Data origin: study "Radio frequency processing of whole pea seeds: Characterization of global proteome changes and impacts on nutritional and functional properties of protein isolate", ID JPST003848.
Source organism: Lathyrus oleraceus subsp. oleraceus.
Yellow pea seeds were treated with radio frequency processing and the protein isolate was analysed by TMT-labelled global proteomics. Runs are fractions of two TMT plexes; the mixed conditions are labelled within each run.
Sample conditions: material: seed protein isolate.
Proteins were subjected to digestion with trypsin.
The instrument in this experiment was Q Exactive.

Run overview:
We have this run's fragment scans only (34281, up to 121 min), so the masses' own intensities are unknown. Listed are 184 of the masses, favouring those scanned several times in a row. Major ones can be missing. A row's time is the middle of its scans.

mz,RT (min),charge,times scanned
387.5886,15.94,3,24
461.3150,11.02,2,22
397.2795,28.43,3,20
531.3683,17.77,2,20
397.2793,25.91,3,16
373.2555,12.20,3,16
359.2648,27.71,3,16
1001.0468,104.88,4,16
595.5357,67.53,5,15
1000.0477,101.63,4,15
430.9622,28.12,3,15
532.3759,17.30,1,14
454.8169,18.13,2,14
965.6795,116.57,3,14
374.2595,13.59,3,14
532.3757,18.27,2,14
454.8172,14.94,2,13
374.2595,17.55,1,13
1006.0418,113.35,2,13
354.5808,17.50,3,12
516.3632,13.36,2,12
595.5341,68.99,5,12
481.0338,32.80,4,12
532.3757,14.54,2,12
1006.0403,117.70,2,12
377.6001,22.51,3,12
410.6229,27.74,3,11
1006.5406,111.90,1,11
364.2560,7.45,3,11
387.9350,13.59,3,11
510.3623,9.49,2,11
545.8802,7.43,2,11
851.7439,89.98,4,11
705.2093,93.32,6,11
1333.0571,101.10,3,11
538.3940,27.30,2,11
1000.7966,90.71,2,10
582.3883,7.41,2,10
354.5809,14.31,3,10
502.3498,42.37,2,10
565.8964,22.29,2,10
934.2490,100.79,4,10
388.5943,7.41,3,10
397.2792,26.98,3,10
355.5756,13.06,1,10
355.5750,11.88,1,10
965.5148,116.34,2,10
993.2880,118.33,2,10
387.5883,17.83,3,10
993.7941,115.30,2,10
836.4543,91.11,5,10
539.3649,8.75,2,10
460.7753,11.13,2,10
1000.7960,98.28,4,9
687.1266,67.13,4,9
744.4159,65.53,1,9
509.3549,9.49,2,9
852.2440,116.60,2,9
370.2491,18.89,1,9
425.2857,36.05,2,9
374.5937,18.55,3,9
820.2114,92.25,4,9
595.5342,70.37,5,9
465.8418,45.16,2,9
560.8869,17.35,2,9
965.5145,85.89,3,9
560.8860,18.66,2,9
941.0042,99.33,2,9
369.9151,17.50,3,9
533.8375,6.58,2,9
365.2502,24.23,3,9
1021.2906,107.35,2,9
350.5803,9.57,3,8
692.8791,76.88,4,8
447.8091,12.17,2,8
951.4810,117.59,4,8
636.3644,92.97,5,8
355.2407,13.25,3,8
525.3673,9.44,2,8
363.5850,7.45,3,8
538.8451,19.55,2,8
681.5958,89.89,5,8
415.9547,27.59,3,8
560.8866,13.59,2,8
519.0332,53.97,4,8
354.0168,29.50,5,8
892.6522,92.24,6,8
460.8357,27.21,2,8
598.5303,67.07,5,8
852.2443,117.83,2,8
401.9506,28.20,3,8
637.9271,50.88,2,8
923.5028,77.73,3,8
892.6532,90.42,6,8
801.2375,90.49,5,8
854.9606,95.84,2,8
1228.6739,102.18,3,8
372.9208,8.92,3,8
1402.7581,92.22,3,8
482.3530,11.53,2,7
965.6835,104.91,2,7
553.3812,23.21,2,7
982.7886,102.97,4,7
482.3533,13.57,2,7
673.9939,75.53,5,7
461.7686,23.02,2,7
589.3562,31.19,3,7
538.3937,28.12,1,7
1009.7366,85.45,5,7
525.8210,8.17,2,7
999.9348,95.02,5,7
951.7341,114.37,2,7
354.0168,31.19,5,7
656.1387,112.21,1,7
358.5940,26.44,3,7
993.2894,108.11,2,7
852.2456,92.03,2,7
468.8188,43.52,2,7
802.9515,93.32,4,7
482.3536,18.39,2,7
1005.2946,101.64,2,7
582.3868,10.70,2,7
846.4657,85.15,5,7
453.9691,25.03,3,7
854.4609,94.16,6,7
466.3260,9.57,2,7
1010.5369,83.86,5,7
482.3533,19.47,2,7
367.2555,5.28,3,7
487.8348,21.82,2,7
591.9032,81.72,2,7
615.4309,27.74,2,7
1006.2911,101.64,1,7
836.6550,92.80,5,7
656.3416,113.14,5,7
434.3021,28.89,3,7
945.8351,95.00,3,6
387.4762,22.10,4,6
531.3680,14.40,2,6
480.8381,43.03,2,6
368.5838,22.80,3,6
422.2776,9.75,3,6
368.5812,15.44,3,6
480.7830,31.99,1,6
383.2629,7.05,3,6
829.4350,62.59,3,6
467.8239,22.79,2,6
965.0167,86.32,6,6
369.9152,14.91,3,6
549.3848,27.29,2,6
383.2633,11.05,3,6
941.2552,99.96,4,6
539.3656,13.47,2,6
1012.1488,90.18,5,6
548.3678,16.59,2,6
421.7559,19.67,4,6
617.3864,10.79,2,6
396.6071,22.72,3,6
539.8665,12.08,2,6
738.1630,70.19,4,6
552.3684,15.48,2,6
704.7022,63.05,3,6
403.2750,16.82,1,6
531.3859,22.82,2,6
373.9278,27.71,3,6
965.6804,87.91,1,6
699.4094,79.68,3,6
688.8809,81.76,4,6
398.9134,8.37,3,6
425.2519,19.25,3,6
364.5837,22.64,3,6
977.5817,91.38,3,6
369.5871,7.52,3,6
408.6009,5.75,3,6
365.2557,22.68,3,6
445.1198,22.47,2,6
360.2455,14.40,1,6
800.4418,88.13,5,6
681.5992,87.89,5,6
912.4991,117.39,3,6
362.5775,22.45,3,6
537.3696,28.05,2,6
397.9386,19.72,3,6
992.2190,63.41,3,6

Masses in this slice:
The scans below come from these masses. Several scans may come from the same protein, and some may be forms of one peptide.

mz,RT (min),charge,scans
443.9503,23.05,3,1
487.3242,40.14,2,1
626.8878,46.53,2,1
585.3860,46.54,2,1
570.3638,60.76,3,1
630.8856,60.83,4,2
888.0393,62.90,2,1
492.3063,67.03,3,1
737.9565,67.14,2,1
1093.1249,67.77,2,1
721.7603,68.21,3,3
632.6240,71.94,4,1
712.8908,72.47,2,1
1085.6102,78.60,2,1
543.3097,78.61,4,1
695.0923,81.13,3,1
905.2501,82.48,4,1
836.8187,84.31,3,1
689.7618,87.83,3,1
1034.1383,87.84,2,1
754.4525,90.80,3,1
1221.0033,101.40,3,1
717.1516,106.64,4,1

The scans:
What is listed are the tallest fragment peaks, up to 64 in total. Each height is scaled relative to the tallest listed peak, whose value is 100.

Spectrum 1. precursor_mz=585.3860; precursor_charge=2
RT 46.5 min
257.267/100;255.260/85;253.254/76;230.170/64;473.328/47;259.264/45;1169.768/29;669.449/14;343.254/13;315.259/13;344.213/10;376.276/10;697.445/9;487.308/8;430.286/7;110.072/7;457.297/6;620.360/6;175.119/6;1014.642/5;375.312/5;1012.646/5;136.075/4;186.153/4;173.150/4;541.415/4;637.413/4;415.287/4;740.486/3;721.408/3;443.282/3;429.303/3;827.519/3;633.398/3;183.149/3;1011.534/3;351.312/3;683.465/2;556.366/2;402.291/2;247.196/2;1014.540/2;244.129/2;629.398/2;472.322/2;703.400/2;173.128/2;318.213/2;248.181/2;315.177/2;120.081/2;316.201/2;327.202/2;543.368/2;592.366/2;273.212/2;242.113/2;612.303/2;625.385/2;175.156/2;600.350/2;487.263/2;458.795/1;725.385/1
Fragment assignments: 376.276 y1 +K[TMT6plex] | 473.328 y2 +P | 683.465 y4 +PI | 740.486 y5 +G | 827.519 y6 +S | 343.254 b1 +[TMT6plex]-L | 430.286 b2 +S | 487.308 b3 +G | 697.445 b5 +PI | 315.259 a1 | 402.291 a2 | 669.449 a5 | 1169.768 p | 230.170 intact tag
Best hit: [TMT6plex]-LSGPIPK[TMT6plex]
P(correct): 0.85
Other possibilities: [TMT6plex]-LSGPLPK[TMT6plex], 0.10
From: Leucine-rich repeat-containing N-terminal plant-type domain-containing protein (KIW84_056461, A0A9D5AJQ2)

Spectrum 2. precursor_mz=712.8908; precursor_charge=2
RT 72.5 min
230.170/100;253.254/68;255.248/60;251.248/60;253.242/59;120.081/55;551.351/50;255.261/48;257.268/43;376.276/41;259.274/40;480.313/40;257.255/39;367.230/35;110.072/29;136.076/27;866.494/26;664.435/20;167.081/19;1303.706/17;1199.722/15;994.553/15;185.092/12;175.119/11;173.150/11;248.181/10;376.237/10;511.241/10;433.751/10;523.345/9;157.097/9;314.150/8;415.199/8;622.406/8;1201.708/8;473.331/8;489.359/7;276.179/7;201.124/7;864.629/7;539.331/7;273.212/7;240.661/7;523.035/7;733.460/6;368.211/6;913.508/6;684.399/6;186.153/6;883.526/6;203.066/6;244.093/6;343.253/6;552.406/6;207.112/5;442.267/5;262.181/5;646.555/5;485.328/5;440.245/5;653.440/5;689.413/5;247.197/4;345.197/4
Fragment assignments: none made
Best hit: unidentified

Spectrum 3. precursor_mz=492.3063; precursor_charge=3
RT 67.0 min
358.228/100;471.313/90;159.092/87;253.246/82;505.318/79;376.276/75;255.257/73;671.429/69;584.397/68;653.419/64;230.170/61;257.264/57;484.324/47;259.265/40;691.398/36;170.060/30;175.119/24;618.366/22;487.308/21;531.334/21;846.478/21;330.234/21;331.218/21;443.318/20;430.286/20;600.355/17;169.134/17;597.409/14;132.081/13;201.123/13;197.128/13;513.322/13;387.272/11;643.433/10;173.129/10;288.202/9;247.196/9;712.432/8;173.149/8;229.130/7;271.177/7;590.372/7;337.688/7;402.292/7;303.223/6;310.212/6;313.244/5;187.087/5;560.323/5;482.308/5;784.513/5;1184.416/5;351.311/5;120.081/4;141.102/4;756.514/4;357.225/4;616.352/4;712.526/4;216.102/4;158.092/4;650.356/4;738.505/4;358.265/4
Fragment assignments: 376.276 y1 +K[TMT6plex] | 505.318 y2 +E | 691.398 y3 +W | 358.228 b1 +[TMT6plex]-Q | 471.313 b2 +I | 584.397 b3 +L | 671.429 b4 +S | 784.513 b5 +I | 358.265 y1-18 | 487.308 y2-18 | 337.688 y3-17^2+ | 653.419 b4-18 | 330.234 a1 | 443.318 a2 | 643.433 a4 | 756.514 a5 | 173.129 internal LS-28 | 201.123 internal LS | 159.092 imm W | 230.170 intact tag
Best hit: [TMT6plex]-QILSIWEK[TMT6plex]
P(correct): 0.99
Other possibilities: none in contention
From: fructokinase (KIW84_057973, A0A9D4X4P7)

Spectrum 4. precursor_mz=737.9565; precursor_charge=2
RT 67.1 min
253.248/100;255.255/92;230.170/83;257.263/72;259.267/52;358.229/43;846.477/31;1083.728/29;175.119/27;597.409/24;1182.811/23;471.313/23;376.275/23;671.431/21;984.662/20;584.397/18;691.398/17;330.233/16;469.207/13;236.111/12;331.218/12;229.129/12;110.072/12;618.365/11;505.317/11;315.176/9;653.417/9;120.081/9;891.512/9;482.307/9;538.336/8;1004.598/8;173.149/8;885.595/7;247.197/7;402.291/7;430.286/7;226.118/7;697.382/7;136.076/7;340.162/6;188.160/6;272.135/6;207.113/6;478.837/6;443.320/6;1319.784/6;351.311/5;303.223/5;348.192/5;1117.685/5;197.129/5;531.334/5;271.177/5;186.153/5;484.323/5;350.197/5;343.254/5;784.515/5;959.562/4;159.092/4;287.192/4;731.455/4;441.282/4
The same neutral mass as scan 3, at another charge and at about the same time. The peaks in common include scan 3's b1, b2, b3, b4, b5, y1, y2 and y3.
Fragment assignments: 376.275 y1 +K[TMT6plex] | 505.317 y2 +E | 691.398 y3 +W | 891.512 y5 +SI | 1004.598 y6 +L | 1117.685 y7 +I | 358.229 b1 +[TMT6plex]-Q | 471.313 b2 +I | 584.397 b3 +L | 671.431 b4 +S | 784.515 b5 +I | 653.417 b4-18 | 330.233 a1 | 443.320 a2 | 159.092 imm W | 230.170 intact tag
Best hit: [TMT6plex]-QILSIWEK[TMT6plex]
P(correct): 0.99
Other possibilities: none in contention
From: fructokinase (KIW84_057973, A0A9D4X4P7)

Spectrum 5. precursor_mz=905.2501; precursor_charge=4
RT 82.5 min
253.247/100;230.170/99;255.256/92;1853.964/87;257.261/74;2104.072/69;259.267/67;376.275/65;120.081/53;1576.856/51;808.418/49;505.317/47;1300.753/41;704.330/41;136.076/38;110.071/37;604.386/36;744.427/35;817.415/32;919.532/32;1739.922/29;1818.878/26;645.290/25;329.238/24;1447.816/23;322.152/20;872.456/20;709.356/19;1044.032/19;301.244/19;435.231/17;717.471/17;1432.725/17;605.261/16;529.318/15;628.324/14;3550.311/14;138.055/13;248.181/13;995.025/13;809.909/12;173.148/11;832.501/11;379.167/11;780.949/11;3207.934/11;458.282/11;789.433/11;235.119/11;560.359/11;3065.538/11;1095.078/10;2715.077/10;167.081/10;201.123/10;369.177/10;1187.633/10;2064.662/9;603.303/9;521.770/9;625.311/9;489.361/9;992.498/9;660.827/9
Fragment assignments: 376.275 y1 +K[TMT6plex] | 505.317 y2 +E | 604.386 y3 +V | 717.471 y4 +I | 832.501 y5 +D | 919.532 y6 +S | 329.238 b1 +[TMT6plex]-V | 458.282 b2 +E | 529.318 b3 +A | 872.456 b6 +IDD | 1300.753 b8 +AK[TMT6plex] | 1447.816 b9 +F | 1576.856 b10 +E | 1739.922 b11 +Y | 1853.964 b12 +N | 2104.072 b14 +YS | 1044.032 b14-17^2+ | 301.244 a1 | 201.123 internal SI | 120.081 imm F | 136.076 imm Y | 230.170 intact tag
Best hit: [TMT6plex]-VEAIDDAK[TMT6plex]FEYNYSIVGGVGISDIVEK[TMT6plex]
P(correct): 0.99
Other possibilities: none in contention
From: ABA-responsive protein ABR18 (Q06930)

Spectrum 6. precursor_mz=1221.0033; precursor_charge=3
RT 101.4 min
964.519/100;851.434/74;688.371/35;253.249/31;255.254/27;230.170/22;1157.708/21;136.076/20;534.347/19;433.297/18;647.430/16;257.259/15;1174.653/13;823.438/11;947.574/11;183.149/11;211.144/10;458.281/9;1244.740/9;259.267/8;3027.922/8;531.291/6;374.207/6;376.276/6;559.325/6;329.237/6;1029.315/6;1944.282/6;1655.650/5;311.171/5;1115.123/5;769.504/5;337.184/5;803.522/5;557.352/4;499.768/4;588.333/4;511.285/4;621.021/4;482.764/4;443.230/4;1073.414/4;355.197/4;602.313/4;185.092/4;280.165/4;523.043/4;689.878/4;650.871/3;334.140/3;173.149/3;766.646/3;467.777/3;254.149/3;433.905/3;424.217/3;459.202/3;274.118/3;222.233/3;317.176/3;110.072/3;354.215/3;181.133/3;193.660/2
Fragment assignments: 376.276 y1 +K[TMT6plex] | 433.297 y2 +G | 534.347 y3 +T | 647.430 y4 +L | 803.522 y6 +GV | 947.574 y8 +GS | 1157.708 y10 +PL | 1244.740 y11 +S | 329.237 b1 +[TMT6plex]-V | 458.281 b2 +E | 559.325 b3 +T | 688.371 b4 +E | 851.434 b5 +Y | 964.519 b6 +L | 1174.653 b8 +PL | 823.438 a5 | 183.149 internal LP-28 | 185.092 internal SP | 211.144 internal LP | 274.118 internal WS | 355.197 internal SPLG | 374.207 internal YLP | 511.285 internal PLGSGV | 136.076 imm Y | 230.170 intact tag
Best hit: [TMT6plex]-VETEYLPLYSTYGLGLTTWSPLGSGVLTGK[TMT6plex]
P(correct): 0.99
Other possibilities: none in contention
From: Probable voltage-gated potassium channel subunit beta (KIW84_061311, A0A9D4W4P0)

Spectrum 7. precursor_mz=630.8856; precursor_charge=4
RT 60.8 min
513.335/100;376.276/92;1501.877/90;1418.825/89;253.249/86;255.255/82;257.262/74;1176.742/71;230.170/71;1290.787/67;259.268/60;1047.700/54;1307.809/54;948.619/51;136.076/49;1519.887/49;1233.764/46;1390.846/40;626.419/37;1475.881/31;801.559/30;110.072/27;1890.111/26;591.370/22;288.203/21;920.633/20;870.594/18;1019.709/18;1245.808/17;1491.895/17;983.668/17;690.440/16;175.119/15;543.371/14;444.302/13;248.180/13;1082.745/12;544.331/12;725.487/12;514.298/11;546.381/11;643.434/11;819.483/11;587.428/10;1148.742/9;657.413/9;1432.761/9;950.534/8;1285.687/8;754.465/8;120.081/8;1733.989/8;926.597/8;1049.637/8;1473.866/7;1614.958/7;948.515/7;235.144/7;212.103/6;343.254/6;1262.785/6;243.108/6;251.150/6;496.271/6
Fragment assignments: 376.276 y1 +K[TMT6plex] | 513.335 y2 +H | 626.419 y3 +L | 725.487 y4 +V | 587.428 b1 +[TMT6plex]-K[TMT6plex] | 801.559 b3 +LT | 1047.700 b5 +FV | 1176.742 b6 +E | 1233.764 b7 +G | 1290.787 b8 +G | 1519.887 b10 +QT | 1501.877 b10-18 | 1614.958 b11-18 | 1019.709 a5 | 1148.742 a6 | 1262.785 a8 | 1491.895 a10 | 243.108 internal GGQ | 251.150 internal LH | 110.072 imm H | 120.081 imm F | 136.076 imm Y | 230.170 intact tag
Best hit: [TMT6plex]-K[TMT6plex]LTFVEGGQTLYVLHK[TMT6plex]
P(correct): 0.99
Other possibilities: none in contention
From: ABA-responsive protein ABR18 (Q06930)

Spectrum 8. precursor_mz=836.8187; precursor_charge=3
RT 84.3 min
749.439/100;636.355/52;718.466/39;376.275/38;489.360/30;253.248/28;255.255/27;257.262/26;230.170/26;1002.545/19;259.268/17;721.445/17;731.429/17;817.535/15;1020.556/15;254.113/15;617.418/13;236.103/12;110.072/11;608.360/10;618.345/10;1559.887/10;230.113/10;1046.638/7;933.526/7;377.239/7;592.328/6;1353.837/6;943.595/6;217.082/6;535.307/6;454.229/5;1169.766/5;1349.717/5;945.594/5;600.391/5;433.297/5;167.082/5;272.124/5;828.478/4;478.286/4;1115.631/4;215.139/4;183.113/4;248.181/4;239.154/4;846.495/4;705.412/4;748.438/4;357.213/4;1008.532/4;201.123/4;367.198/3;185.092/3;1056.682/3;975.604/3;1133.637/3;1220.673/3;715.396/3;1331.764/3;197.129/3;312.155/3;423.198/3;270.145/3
Fragment assignments: 376.275 y1 +K[TMT6plex] | 489.360 y2 +L | 617.418 y3 +Q | 718.466 y4 +T | 817.535 y5 +V | 945.594 y6 +Q | 1046.638 y7 +T | 377.239 b1 +[TMT6plex]-F | 478.286 b2 +T | 535.307 b3 +G | 636.355 b4 +T | 749.439 b5 +I | 846.495 b6 +P | 933.526 b7 +S | 1020.556 b8 +S | 1133.637 b9 +I | 1220.673 b10 +S | 1349.717 b11 +E | 600.391 y3-17 | 618.345 b4-18 | 731.429 b5-18 | 828.478 b6-18 | 1002.545 b8-18 | 1115.631 b9-18 | 608.360 a4 | 721.445 a5 | 167.082 internal PS-18 | 183.113 internal SI-18 | 185.092 internal PS | 197.129 internal TI-18 | 201.123 internal SI | 215.139 internal TI | 217.082 internal SE | 230.113 internal TQ | 254.113 internal PSS-18 | 272.124 internal PSS | 230.170 intact tag
Best hit: [TMT6plex]-FTGTIPSSISELTQVTQLK[TMT6plex]
P(correct): 0.99
Other possibilities: none in contention
From: Leucine-rich repeat-containing N-terminal plant-type domain-containing protein (KIW84_056461, A0A9D5AJQ2)

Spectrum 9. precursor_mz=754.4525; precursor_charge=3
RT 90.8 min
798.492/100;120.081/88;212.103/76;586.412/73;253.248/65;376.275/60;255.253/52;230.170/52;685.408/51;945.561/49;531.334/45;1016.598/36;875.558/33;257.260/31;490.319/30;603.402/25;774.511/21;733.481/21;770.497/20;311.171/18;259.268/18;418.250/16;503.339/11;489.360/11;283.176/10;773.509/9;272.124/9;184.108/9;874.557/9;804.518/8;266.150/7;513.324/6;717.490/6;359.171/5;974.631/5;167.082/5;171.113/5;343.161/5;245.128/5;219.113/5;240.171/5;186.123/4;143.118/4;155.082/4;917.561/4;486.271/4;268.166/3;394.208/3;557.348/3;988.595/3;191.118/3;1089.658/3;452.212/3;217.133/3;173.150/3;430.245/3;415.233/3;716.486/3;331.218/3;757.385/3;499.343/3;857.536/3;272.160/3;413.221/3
Fragment assignments: 376.275 y1 +K[TMT6plex] | 489.360 y2 +L | 586.412 y3 +P | 733.481 y4 +F | 804.518 y5 +A | 875.558 y6 +A | 974.631 y7 +V | 1089.658 y8 +D | 331.218 b1 +[TMT6plex]-T | 418.250 b2 +S | 531.334 b3 +I | 685.408 b5 +PG | 798.492 b6 +I | 945.561 b7 +F | 1016.598 b8 +A | 513.324 b3-18 | 503.339 a3 | 770.497 a6 | 917.561 a7 | 143.118 internal GI-28 | 155.082 internal PG | 171.113 internal GI | 191.118 internal FA-28 | 217.133 internal FP-28 | 219.113 internal FA | 245.128 internal FP | 268.166 internal IPG | 272.124 internal VGD | 343.161 internal AVGD | 415.233 internal PGIF | 486.271 internal PGIFA | 120.081 imm F | 230.170 intact tag
Best hit: [TMT6plex]-TSIPGIFAVGDVAAFPLK[TMT6plex]
P(correct): 0.99
Other possibilities: none in contention
From: monodehydroascorbate reductase (NADH) (KIW84_070820, A0A9D4ZSE2)

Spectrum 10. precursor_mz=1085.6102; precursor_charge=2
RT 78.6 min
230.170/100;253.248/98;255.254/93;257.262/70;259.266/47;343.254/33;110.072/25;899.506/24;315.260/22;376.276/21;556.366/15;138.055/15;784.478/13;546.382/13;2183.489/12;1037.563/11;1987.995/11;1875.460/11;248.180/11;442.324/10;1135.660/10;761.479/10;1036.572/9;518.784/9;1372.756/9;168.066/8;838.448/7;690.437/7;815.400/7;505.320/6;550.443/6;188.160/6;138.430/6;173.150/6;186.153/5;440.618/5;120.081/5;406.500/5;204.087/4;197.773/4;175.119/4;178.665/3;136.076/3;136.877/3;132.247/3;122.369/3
Fragment assignments: 376.276 y1 +K[+229.1629] | 546.382 y3 +GL | 343.254 b1 +[+229.1629]-I | 442.324 b2 +V | 556.366 b3 +N | 784.478 b5 +LD | 899.506 b6 +D | 1036.572 b7 +H | 315.260 a1 | 110.072 imm H | 230.170 intact tag
Best hit: [+229.1629]-IVNLDDHIALAC[+45.9877]AGLK[+229.1629]
P(correct): 0.90
Other possibilities: none in contention
From: Proteasome subunit alpha type (KIW84_043071, A0A9D5AU69)

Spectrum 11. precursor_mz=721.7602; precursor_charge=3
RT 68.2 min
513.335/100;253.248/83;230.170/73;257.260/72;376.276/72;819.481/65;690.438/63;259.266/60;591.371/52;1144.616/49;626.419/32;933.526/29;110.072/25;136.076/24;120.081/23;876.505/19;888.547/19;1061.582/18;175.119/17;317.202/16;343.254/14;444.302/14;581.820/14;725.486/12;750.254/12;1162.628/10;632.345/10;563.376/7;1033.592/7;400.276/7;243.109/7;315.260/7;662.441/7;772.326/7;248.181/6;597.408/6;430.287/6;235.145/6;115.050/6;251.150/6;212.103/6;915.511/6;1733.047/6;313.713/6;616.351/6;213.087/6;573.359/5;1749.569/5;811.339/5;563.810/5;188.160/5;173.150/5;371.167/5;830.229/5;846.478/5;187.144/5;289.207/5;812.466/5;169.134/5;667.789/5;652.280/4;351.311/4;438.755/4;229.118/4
Compared with scan 7, the neutral mass is about 357.25 Da lighter. Recurring here: scan 7's y1, y2, y3 and y4. Shifted by that mass: that scan's b3 to 444.302 (b2 here), b5 to 690.438 (b4 here), b6 to 819.481 (b5 here), b7 to 876.505 (b6 here), b8 to 933.526 (b7 here).
Fragment assignments: 376.276 y1 +K[TMT6plex] | 513.335 y2 +H | 626.419 y3 +L | 313.713 y3^2+ | 725.486 y4 +V | 888.547 y5 +Y | 343.254 b1 +[TMT6plex]-L | 444.302 b2 +T | 591.371 b3 +F | 690.438 b4 +V | 819.481 b5 +E | 876.505 b6 +G | 933.526 b7 +G | 1061.582 b8 +Q | 1162.628 b9 +T | 573.359 b3-18 | 915.511 b7-18 | 1144.616 b9-18 | 315.260 a1 | 563.376 a3 | 662.441 a4 | 1033.592 a8 | 115.050 internal GG | 229.118 internal VE | 243.109 internal GGQ | 251.150 internal LH | 110.072 imm H | 120.081 imm F | 136.076 imm Y | 230.170 intact tag
Best hit: [TMT6plex]-LTFVEGGQTLYVLHK[TMT6plex]
P(correct): 0.99
Other possibilities: none in contention
From: ABA-responsive protein ABR18 (Q06930)

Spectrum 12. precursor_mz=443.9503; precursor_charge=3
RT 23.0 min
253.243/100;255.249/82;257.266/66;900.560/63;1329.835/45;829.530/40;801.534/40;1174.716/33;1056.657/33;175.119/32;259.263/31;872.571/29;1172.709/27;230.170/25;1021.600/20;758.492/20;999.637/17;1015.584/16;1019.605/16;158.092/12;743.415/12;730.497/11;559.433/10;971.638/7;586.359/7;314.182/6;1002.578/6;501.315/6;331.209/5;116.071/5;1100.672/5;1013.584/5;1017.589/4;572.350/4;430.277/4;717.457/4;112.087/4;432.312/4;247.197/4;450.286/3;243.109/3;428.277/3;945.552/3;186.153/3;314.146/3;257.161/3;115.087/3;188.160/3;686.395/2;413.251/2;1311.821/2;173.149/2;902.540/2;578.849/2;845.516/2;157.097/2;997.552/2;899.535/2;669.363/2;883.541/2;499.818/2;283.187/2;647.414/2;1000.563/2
Fragment assignments: 175.119 y1 +R | 331.209 y3 +GV | 430.277 y4 +V | 501.315 y5 +A | 572.350 y6 +A | 686.395 y7 +N | 743.415 y8 +G | 758.492 b3 +[TMT6plex]-K[TMT6plex]GN | 829.530 b4 +A | 900.560 b5 +A | 999.637 b6 +V | 1056.657 b7 +G | 158.092 y1-17 | 257.161 y2-17 | 314.182 y3-17 | 413.251 y4-17 | 669.363 y7-17 | 883.541 b5-17 | 559.433 a1 | 730.497 a3 | 801.534 a4 | 872.571 a5 | 971.638 a6 | 1329.835 p | 243.109 internal GNA | 314.146 internal GNAA | 112.087 imm R-17 | 230.170 intact tag
Best hit: [TMT6plex]-K[TMT6plex]GNAAVGVR
P(correct): 0.99
Other possibilities: none in contention
From: Proteasome subunit alpha type (KIW84_043071, A0A9D5AU69)

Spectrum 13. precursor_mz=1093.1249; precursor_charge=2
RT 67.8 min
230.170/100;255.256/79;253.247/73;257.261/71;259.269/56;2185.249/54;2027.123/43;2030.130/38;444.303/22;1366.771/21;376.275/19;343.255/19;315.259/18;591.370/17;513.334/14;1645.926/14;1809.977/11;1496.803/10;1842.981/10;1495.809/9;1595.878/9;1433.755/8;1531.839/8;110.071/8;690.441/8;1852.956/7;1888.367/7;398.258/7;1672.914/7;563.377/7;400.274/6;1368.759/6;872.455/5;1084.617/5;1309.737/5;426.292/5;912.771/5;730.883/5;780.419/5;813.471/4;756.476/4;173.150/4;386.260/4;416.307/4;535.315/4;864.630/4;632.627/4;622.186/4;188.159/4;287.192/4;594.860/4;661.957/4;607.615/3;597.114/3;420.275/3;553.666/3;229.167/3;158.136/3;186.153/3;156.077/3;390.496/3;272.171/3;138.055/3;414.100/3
Fragment assignments: none made
Best hit: no reliable match

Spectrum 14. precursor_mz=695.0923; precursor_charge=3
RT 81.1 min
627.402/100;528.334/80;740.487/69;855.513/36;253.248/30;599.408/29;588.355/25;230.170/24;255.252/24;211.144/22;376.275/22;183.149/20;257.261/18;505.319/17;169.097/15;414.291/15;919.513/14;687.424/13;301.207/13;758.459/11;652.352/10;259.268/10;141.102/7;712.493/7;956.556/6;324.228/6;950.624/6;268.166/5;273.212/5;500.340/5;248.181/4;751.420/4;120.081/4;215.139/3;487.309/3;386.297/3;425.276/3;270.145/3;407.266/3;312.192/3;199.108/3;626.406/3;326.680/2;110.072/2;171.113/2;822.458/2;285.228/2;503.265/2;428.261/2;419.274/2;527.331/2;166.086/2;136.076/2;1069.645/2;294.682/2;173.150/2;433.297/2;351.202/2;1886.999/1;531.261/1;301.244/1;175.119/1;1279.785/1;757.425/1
Fragment assignments: 376.275 y1 +K[TMT6plex] | 505.319 y2 +E | 652.352 y3 +M[Oxidation] | 326.680 y3^2+ | 751.420 y4 +V | 822.458 y5 +A | 919.513 y6 +P | 301.207 b1 +[TMT6plex]-A | 414.291 b2 +I | 528.334 b3 +N | 627.402 b4 +V | 740.487 b5 +I | 950.624 b7 +PL | 487.309 y2-18 | 588.355 y3-64 | 294.682 y3-64^2+ | 687.424 y4-64 | 758.459 y5-64 | 855.513 y6-64 | 956.556 y7-64 | 1069.645 y8-64 | 1279.785 y10-64 | 273.212 a1 | 386.297 a2 | 500.340 a3 | 599.408 a4 | 712.493 a5 | 141.102 internal PA-28 | 169.097 internal PA | 171.113 internal AV | 183.149 internal IP-28 | 199.108 internal TP | 211.144 internal IP | 215.139 internal LT | 268.166 internal PAV | 270.145 internal TPA | 312.192 internal LTP | 324.228 internal IPL | 425.276 internal PLLT | 230.170 intact tag
Best hit: [TMT6plex]-AINVIPLLTPAVM[Oxidation]EK[TMT6plex]
P(correct): 0.99
Other possibilities: none in contention
From: Probable voltage-gated potassium channel subunit beta (KIW84_061311, A0A9D4W4P0)

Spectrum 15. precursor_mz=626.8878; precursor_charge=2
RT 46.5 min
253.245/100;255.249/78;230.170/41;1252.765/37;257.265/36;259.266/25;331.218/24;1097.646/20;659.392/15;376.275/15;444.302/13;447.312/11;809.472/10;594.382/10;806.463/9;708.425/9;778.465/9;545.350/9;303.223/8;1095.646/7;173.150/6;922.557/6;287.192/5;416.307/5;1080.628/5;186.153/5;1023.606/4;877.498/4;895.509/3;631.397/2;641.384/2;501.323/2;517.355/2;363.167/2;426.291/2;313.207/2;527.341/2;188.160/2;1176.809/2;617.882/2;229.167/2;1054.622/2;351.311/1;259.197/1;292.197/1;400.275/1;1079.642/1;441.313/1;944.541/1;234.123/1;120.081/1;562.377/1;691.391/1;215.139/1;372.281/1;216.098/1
Fragment assignments: 376.275 y1 +K[TMT6plex] | 447.312 y2 +A | 594.382 y3 +F | 708.425 y4 +N | 809.472 y5 +T | 922.557 y6 +L | 331.218 b1 +[TMT6plex]-T | 444.302 b2 +L | 545.350 b3 +T | 659.392 b4 +N | 806.463 b5 +F | 877.498 b6 +A | 691.391 y4-17 | 426.291 b2-18 | 527.341 b3-18 | 641.384 b4-18 | 303.223 a1 | 416.307 a2 | 517.355 a3 | 631.397 a4 | 778.465 a5 | 617.882 p-18^2+ | 1252.765 p | 363.167 internal TNF | 120.081 imm F | 230.170 intact tag
Best hit: [TMT6plex]-TLTNFAK[TMT6plex]
P(correct): 0.75
Other possibilities: none in contention

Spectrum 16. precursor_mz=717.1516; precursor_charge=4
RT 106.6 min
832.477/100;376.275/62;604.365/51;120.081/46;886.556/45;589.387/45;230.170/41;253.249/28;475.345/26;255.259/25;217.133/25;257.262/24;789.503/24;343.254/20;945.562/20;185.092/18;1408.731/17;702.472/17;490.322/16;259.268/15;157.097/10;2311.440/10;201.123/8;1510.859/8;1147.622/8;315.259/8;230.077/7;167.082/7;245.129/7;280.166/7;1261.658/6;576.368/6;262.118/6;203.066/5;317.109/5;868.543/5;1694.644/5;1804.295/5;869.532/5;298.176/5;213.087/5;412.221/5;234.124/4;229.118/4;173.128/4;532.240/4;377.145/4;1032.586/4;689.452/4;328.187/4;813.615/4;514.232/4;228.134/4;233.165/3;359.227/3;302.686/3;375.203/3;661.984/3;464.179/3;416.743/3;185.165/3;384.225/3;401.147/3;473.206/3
Fragment assignments: 376.275 y1 +K[TMT6plex] | 475.345 y2 +V | 589.387 y3 +N | 702.472 y4 +L | 789.503 y5 +S | 886.556 y6 +P | 343.254 b1 +[TMT6plex]-I | 490.322 b2 +F | 604.365 b3 +N | 832.477 b5 +LD | 945.562 b6 +L | 1032.586 b7 +S | 1147.622 b8 +D | 1261.658 b9 +N | 1408.731 b10 +F | 868.543 y6-18 | 869.532 y6-17 | 315.259 a1 | 576.368 a3 | 157.097 internal PS-28 | 167.082 internal PS-18 | 173.128 internal LS-28 | 185.092 internal PS | 201.123 internal LS | 203.066 internal SD | 213.087 internal DP | 217.133 internal PF-28 | 228.134 internal NL | 229.118 internal LD | 230.077 internal DN | 234.124 internal FN-28 | 245.129 internal PF | 262.118 internal FN | 280.166 internal PSL-18 | 298.176 internal PSL | 317.109 internal SDN | 328.187 internal LVD | 375.203 internal FNL | 377.145 internal DNF | 412.221 internal PSLN | 464.179 internal SDNF | 120.081 imm F | 230.170 intact tag
Best hit: [TMT6plex]-IFNLDLSDNFLVDPFPSLNVK[TMT6plex]
P(correct): 0.99
Other possibilities: none in contention
From: Leucine-rich repeat-containing N-terminal plant-type domain-containing protein (KIW84_056461, A0A9D5AJQ2)

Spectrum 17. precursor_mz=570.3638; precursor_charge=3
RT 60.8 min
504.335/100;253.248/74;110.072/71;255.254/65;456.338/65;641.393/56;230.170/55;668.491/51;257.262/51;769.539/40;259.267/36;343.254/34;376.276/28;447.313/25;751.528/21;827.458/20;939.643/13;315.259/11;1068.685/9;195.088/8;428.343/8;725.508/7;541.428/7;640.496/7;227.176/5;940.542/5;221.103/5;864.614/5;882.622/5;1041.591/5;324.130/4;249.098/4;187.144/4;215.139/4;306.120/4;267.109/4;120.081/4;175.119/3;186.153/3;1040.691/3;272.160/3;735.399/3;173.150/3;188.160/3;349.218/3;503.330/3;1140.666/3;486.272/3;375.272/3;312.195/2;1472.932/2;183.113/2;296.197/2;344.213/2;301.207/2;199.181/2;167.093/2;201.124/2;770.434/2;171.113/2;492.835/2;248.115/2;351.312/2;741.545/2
Fragment assignments: 376.276 y1 +K[TMT6plex] | 447.313 y2 +A | 504.335 y3 +G | 641.393 y4 +H | 770.434 y5 +E | 827.458 y6 +G | 940.542 y7 +L | 1041.591 y8 +T | 1140.666 y9 +V | 343.254 b1 +[TMT6plex]-L | 456.338 b2 +L | 668.491 b4 +LV | 769.539 b5 +T | 882.622 b6 +L | 939.643 b7 +G | 1068.685 b8 +E | 751.528 b5-18 | 864.614 b6-18 | 315.259 a1 | 428.343 a2 | 541.428 a3 | 640.496 a4 | 741.545 a5 | 1040.691 a8 | 167.093 internal HG-28 | 171.113 internal LG | 183.113 internal VT-18 | 187.144 internal TL-28 | 195.088 internal HG | 199.181 internal LL-28 | 201.124 internal VT | 215.139 internal TL | 227.176 internal LL | 249.098 internal EH-18 | 267.109 internal EH | 272.160 internal TLG | 306.120 internal GEH-18 | 324.130 internal GEH | 110.072 imm H | 230.170 intact tag
Best hit: [TMT6plex]-LLLVTLGEHGAK[TMT6plex]
P(correct): 0.99
Other possibilities: none in contention
From: fructokinase (KIW84_057973, A0A9D4X4P7)

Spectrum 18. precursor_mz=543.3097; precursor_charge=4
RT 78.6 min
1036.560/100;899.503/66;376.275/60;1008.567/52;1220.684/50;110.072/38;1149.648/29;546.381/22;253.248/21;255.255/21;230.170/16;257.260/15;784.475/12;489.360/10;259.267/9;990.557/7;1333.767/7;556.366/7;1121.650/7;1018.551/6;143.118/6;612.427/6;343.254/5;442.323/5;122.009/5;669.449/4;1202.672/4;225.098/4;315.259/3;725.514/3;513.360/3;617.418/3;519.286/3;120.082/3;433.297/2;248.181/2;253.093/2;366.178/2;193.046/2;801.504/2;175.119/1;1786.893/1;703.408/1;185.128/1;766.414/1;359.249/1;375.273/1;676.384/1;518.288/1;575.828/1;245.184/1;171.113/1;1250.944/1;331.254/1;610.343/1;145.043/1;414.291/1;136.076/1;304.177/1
The same neutral mass as scan 10, in a different charge state and at about the same time. Recurring here: that scan's b1, b2, b3, b5, b6, b7, y1 and y3.
Fragment assignments: 376.275 y1 +K[+229.1629] | 489.360 y2 +L | 245.184 y2^2+ | 546.381 y3 +G | 617.418 y4 +A | 766.414 y5 +C[+45.9877] | 343.254 b1 +[+229.1629]-I | 442.323 b2 +V | 556.366 b3 +N | 669.449 b4 +L | 784.475 b5 +D | 899.503 b6 +D | 1036.560 b7 +H | 1149.648 b8 +I | 1220.684 b9 +A | 1333.767 b10 +L | 359.249 y1-17 | 1018.551 b7-18 | 1202.672 b9-18 | 315.259 a1 | 1008.567 a7 | 1121.650 a8 | 143.118 internal GL-28 | 171.113 internal GL | 185.128 internal IA | 225.098 internal DH-28 | 253.093 internal DH | 366.178 internal DHI | 110.072 imm H | 230.170 intact tag
Best hit: [+229.1629]-IVNLDDHIALAC[+45.9877]AGLK[+229.1629]
P(correct): 0.90
Other possibilities: none in contention
From: Proteasome subunit alpha type (KIW84_043071, A0A9D5AU69)

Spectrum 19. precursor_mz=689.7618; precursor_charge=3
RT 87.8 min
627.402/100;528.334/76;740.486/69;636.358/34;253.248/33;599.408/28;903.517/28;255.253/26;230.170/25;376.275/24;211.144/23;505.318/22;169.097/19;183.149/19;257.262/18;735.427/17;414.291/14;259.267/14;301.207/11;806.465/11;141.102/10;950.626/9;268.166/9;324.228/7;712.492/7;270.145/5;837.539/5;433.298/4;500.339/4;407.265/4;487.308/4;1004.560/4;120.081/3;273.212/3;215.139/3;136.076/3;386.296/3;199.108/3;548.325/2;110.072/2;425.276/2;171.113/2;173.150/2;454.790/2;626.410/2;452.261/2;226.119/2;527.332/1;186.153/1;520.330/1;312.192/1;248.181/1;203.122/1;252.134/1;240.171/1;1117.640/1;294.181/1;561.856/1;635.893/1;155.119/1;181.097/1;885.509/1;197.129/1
Compared with scan 14, the neutral mass is about 15.99 Da lighter. Recurring here: that scan's b1, b2, b3, b4, b5, b7, y1 and y2. Shifted by that mass: scan 14's y3 to 636.358, y4 to 735.427, y5 to 806.465, y6 to 903.517.
Fragment assignments: 376.275 y1 +K[TMT6plex] | 505.318 y2 +E | 636.358 y3 +M | 735.427 y4 +V | 806.465 y5 +A | 903.517 y6 +P | 452.261 y6^2+ | 1004.560 y7 +T | 1117.640 y8 +L | 301.207 b1 +[TMT6plex]-A | 414.291 b2 +I | 528.334 b3 +N | 627.402 b4 +V | 740.486 b5 +I | 837.539 b6 +P | 950.626 b7 +L | 487.308 y2-18 | 885.509 y6-18 | 273.212 a1 | 386.296 a2 | 500.339 a3 | 599.408 a4 | 712.492 a5 | 141.102 internal PA-28 | 169.097 internal PA | 171.113 internal AV | 181.097 internal TP-18 | 183.149 internal IP-28 | 197.129 internal LT-18 | 199.108 internal TP | 211.144 internal IP | 215.139 internal LT | 252.134 internal TPA-18 | 268.166 internal PAV | 270.145 internal TPA | 294.181 internal LTP-18 | 312.192 internal LTP | 324.228 internal IPL | 425.276 internal PLLT | 230.170 intact tag
Best hit: [TMT6plex]-AINVIPLLTPAVMEK[TMT6plex]
P(correct): 0.99
Other possibilities: none in contention
From: Probable voltage-gated potassium channel subunit beta (KIW84_061311, A0A9D4W4P0)

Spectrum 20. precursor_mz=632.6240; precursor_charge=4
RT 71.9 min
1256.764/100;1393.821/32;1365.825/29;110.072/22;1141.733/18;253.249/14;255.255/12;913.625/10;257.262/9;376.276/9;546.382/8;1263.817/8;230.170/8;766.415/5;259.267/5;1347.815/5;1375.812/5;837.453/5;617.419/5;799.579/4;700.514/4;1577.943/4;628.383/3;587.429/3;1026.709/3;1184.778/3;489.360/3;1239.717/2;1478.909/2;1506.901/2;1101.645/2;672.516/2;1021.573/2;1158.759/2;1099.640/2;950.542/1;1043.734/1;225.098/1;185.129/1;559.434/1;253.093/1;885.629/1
Against scan 18, this peptide measures about 357.26 Da heavier. Shared peaks include that scan's y1, y2, y3, y4 and y5. Moved by the same mass: that scan's b1 to 700.514 (b2 here), b2 to 799.579 (b3 here), b3 to 913.625 (b4 here), b4 to 1026.709 (b5 here), b5 to 1141.733 (b6 here).
Fragment assignments: 376.276 y1 +K[+229.1629] | 489.360 y2 +L | 546.382 y3 +G | 617.419 y4 +A | 766.415 y5 +C[+45.9877] | 837.453 y6 +A | 950.542 y7 +L | 1021.573 y8 +A | 587.429 b1 +[+229.1629]-K[+229.1629] | 700.514 b2 +I | 799.579 b3 +V | 913.625 b4 +N | 1026.709 b5 +L | 1141.733 b6 +D | 1256.764 b7 +D | 1393.821 b8 +H | 1506.901 b9 +I | 1577.943 b10 +A | 1375.812 b8-18 | 559.434 a1 | 672.516 a2 | 885.629 a4 | 1365.825 a8 | 1478.909 a9 | 185.129 internal IA | 225.098 internal DH-28 | 253.093 internal DH | 110.072 imm H | 230.170 intact tag
Best hit: [+229.1629]-K[+229.1629]IVNLDDHIALAC[+45.9877]AGLK[+229.1629]
P(correct): 0.90
Other possibilities: none in contention
From: Proteasome subunit alpha type (KIW84_043071, A0A9D5AU69)

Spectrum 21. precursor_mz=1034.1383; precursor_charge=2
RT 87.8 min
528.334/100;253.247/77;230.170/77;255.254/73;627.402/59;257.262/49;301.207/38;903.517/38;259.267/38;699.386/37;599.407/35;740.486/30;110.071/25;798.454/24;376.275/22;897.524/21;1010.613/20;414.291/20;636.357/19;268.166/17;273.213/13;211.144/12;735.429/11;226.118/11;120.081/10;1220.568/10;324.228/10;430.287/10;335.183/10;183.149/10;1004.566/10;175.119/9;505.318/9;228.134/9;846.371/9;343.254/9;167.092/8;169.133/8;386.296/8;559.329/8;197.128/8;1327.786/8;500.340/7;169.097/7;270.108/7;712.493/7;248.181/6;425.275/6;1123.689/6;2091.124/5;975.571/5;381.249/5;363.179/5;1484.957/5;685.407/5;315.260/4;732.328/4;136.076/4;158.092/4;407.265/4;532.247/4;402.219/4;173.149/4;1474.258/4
Same neutral mass as scan 19, at another charge and at about the same time. Recurring here: scan 19's b4, b5, y1, y2, y3, y4, y6 and y7.
Fragment assignments: 376.275 y1 +K[TMT6plex] | 505.318 y2 +E | 636.357 y3 +M | 735.429 y4 +V | 903.517 y6 +PA | 1004.566 y7 +T | 559.329 y8^2+ +L | 1327.786 y10 +PL | 301.207 b1 +[TMT6plex]-A | 414.291 b2 +I | 528.334 b3 +N | 627.402 b4 +V | 740.486 b5 +I | 273.213 a1 | 386.296 a2 | 500.340 a3 | 599.407 a4 | 712.493 a5 | 268.166 internal PAV | 324.228 internal IPL | 425.275 internal PLLT | 230.170 intact tag
Best hit: [TMT6plex]-AINVIPLLTPAVMEK[TMT6plex]
P(correct): 0.99
Other possibilities: none in contention
From: Probable voltage-gated potassium channel subunit beta (KIW84_061311, A0A9D4W4P0)

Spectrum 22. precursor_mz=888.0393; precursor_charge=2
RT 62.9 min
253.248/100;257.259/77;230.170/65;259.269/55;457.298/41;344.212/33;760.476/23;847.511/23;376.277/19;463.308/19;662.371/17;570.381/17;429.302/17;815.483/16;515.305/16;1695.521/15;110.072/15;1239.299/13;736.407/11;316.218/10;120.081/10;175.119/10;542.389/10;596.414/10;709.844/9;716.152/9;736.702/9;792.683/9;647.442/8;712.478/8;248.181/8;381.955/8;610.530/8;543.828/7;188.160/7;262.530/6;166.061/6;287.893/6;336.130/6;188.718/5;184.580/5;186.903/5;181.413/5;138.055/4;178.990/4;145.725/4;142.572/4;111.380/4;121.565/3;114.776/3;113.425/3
Fragment assignments: 376.277 y1 +K[TMT6plex] | 463.308 y2 +S | 760.476 y5 +PSL | 847.511 y6 +S | 344.212 b1 +[TMT6plex]-N | 457.298 b2 +L | 570.381 b3 +L | 815.483 b6 +SGT | 316.218 a1 | 429.302 a2 | 542.389 a3 | 230.170 intact tag
Best hit: [TMT6plex]-NLLSGTISPSLSK[TMT6plex]
P(correct): 0.99
Other possibilities: none in contention
From: Leucine-rich repeat-containing N-terminal plant-type domain-containing protein (KIW84_056461, A0A9D5AJQ2)

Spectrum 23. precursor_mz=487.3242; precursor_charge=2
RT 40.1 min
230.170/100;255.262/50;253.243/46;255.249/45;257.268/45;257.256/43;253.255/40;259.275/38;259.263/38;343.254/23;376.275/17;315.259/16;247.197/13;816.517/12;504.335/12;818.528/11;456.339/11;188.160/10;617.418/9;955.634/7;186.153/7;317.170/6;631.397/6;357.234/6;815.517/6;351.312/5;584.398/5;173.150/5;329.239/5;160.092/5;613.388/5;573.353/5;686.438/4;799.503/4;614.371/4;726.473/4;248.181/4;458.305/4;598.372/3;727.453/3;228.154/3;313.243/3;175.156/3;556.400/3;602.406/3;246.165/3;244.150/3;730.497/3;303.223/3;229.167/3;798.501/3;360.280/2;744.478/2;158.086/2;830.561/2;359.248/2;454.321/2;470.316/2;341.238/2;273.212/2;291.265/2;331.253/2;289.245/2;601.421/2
Fragment assignments: none made
Best hit: no confident match

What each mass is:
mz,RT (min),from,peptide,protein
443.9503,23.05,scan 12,[TMT6plex]-K[TMT6plex]GNAAVGVR,Proteasome subunit alpha type (A0A9D5AU69)
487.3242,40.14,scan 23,unassigned,-
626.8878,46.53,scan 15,[TMT6plex]-TLTNFAK[TMT6plex] (uncertain),-
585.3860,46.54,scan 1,[TMT6plex]-LSGPIPK[TMT6plex],Leucine-rich repeat-containing N-terminal plant-type domain-containing protein (A0A9D5AJQ2)
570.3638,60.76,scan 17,[TMT6plex]-LLLVTLGEHGAK[TMT6plex],fructokinase (A0A9D4X4P7)
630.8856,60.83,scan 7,[TMT6plex]-K[TMT6plex]LTFVEGGQTLYVLHK[TMT6plex],ABA-responsive protein ABR18 (Q06930)
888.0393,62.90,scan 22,[TMT6plex]-NLLSGTISPSLSK[TMT6plex],Leucine-rich repeat-containing N-terminal plant-type domain-containing protein (A0A9D5AJQ2)
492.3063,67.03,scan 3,[TMT6plex]-QILSIWEK[TMT6plex],fructokinase (A0A9D4X4P7)
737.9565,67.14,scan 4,[TMT6plex]-QILSIWEK[TMT6plex],fructokinase (A0A9D4X4P7)
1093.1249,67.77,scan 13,unassigned,-
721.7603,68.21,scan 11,[TMT6plex]-LTFVEGGQTLYVLHK[TMT6plex],ABA-responsive protein ABR18 (Q06930)
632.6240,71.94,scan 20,[+229.1629]-K[+229.1629]IVNLDDHIALAC[+45.9877]AGLK[+229.1629],Proteasome subunit alpha type (A0A9D5AU69)
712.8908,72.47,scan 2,unassigned,-
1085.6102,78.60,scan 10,[+229.1629]-IVNLDDHIALAC[+45.9877]AGLK[+229.1629],Proteasome subunit alpha type (A0A9D5AU69)
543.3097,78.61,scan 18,[+229.1629]-IVNLDDHIALAC[+45.9877]AGLK[+229.1629],Proteasome subunit alpha type (A0A9D5AU69)
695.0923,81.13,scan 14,[TMT6plex]-AINVIPLLTPAVM[Oxidation]EK[TMT6plex],Probable voltage-gated potassium channel subunit beta (A0A9D4W4P0)
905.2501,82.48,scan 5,[TMT6plex]-VEAIDDAK[TMT6plex]FEYNYSIVGGVGISDIVEK[TMT6plex],ABA-responsive protein ABR18 (Q06930)
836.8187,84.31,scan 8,[TMT6plex]-FTGTIPSSISELTQVTQLK[TMT6plex],Leucine-rich repeat-containing N-terminal plant-type domain-containing protein (A0A9D5AJQ2)
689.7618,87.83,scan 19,[TMT6plex]-AINVIPLLTPAVMEK[TMT6plex],Probable voltage-gated potassium channel subunit beta (A0A9D4W4P0)
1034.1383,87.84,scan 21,[TMT6plex]-AINVIPLLTPAVMEK[TMT6plex],Probable voltage-gated potassium channel subunit beta (A0A9D4W4P0)
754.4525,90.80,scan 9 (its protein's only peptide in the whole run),[TMT6plex]-TSIPGIFAVGDVAAFPLK[TMT6plex],monodehydroascorbate reductase (NADH) (A0A9D4ZSE2) (rests on one peptide)
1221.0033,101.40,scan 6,[TMT6plex]-VETEYLPLYSTYGLGLTTWSPLGSGVLTGK[TMT6plex],Probable voltage-gated potassium channel subunit beta (A0A9D4W4P0)
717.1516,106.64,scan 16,[TMT6plex]-IFNLDLSDNFLVDPFPSLNVK[TMT6plex],Leucine-rich repeat-containing N-terminal plant-type domain-containing protein (A0A9D5AJQ2)

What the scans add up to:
- Scans 1, 8, 16 and 22: 4 peptides of Leucine-rich repeat-containing N-terminal plant-type domain-containing protein (KIW84_056461, A0A9D5AJQ2). These scans cover residues 101-113, 152-158, 176-194 and 311-331 of its 491 residues.
- Scans 3, 4 and 17: 2 peptides of fructokinase (KIW84_057973, A0A9D4X4P7). These scans cover residues 192-199 and 234-245 of its 329 residues.
- Scans 5, 7 and 11: 3 peptides of ABA-responsive protein ABR18 (Q06930). These scans cover residues 55-97 of its 158 residues.
- Scans 6, 14, 19 and 21: 2 peptides of Probable voltage-gated potassium channel subunit beta (KIW84_061311, A0A9D4W4P0). These scans cover residues 189-218 and 298-312 of its 328 residues.
- Scans 10, 12, 18 and 20: 3 peptides of Proteasome subunit alpha type (KIW84_043071, A0A9D5AU69). These scans cover residues 29-37 and 62-78 of its 249 residues.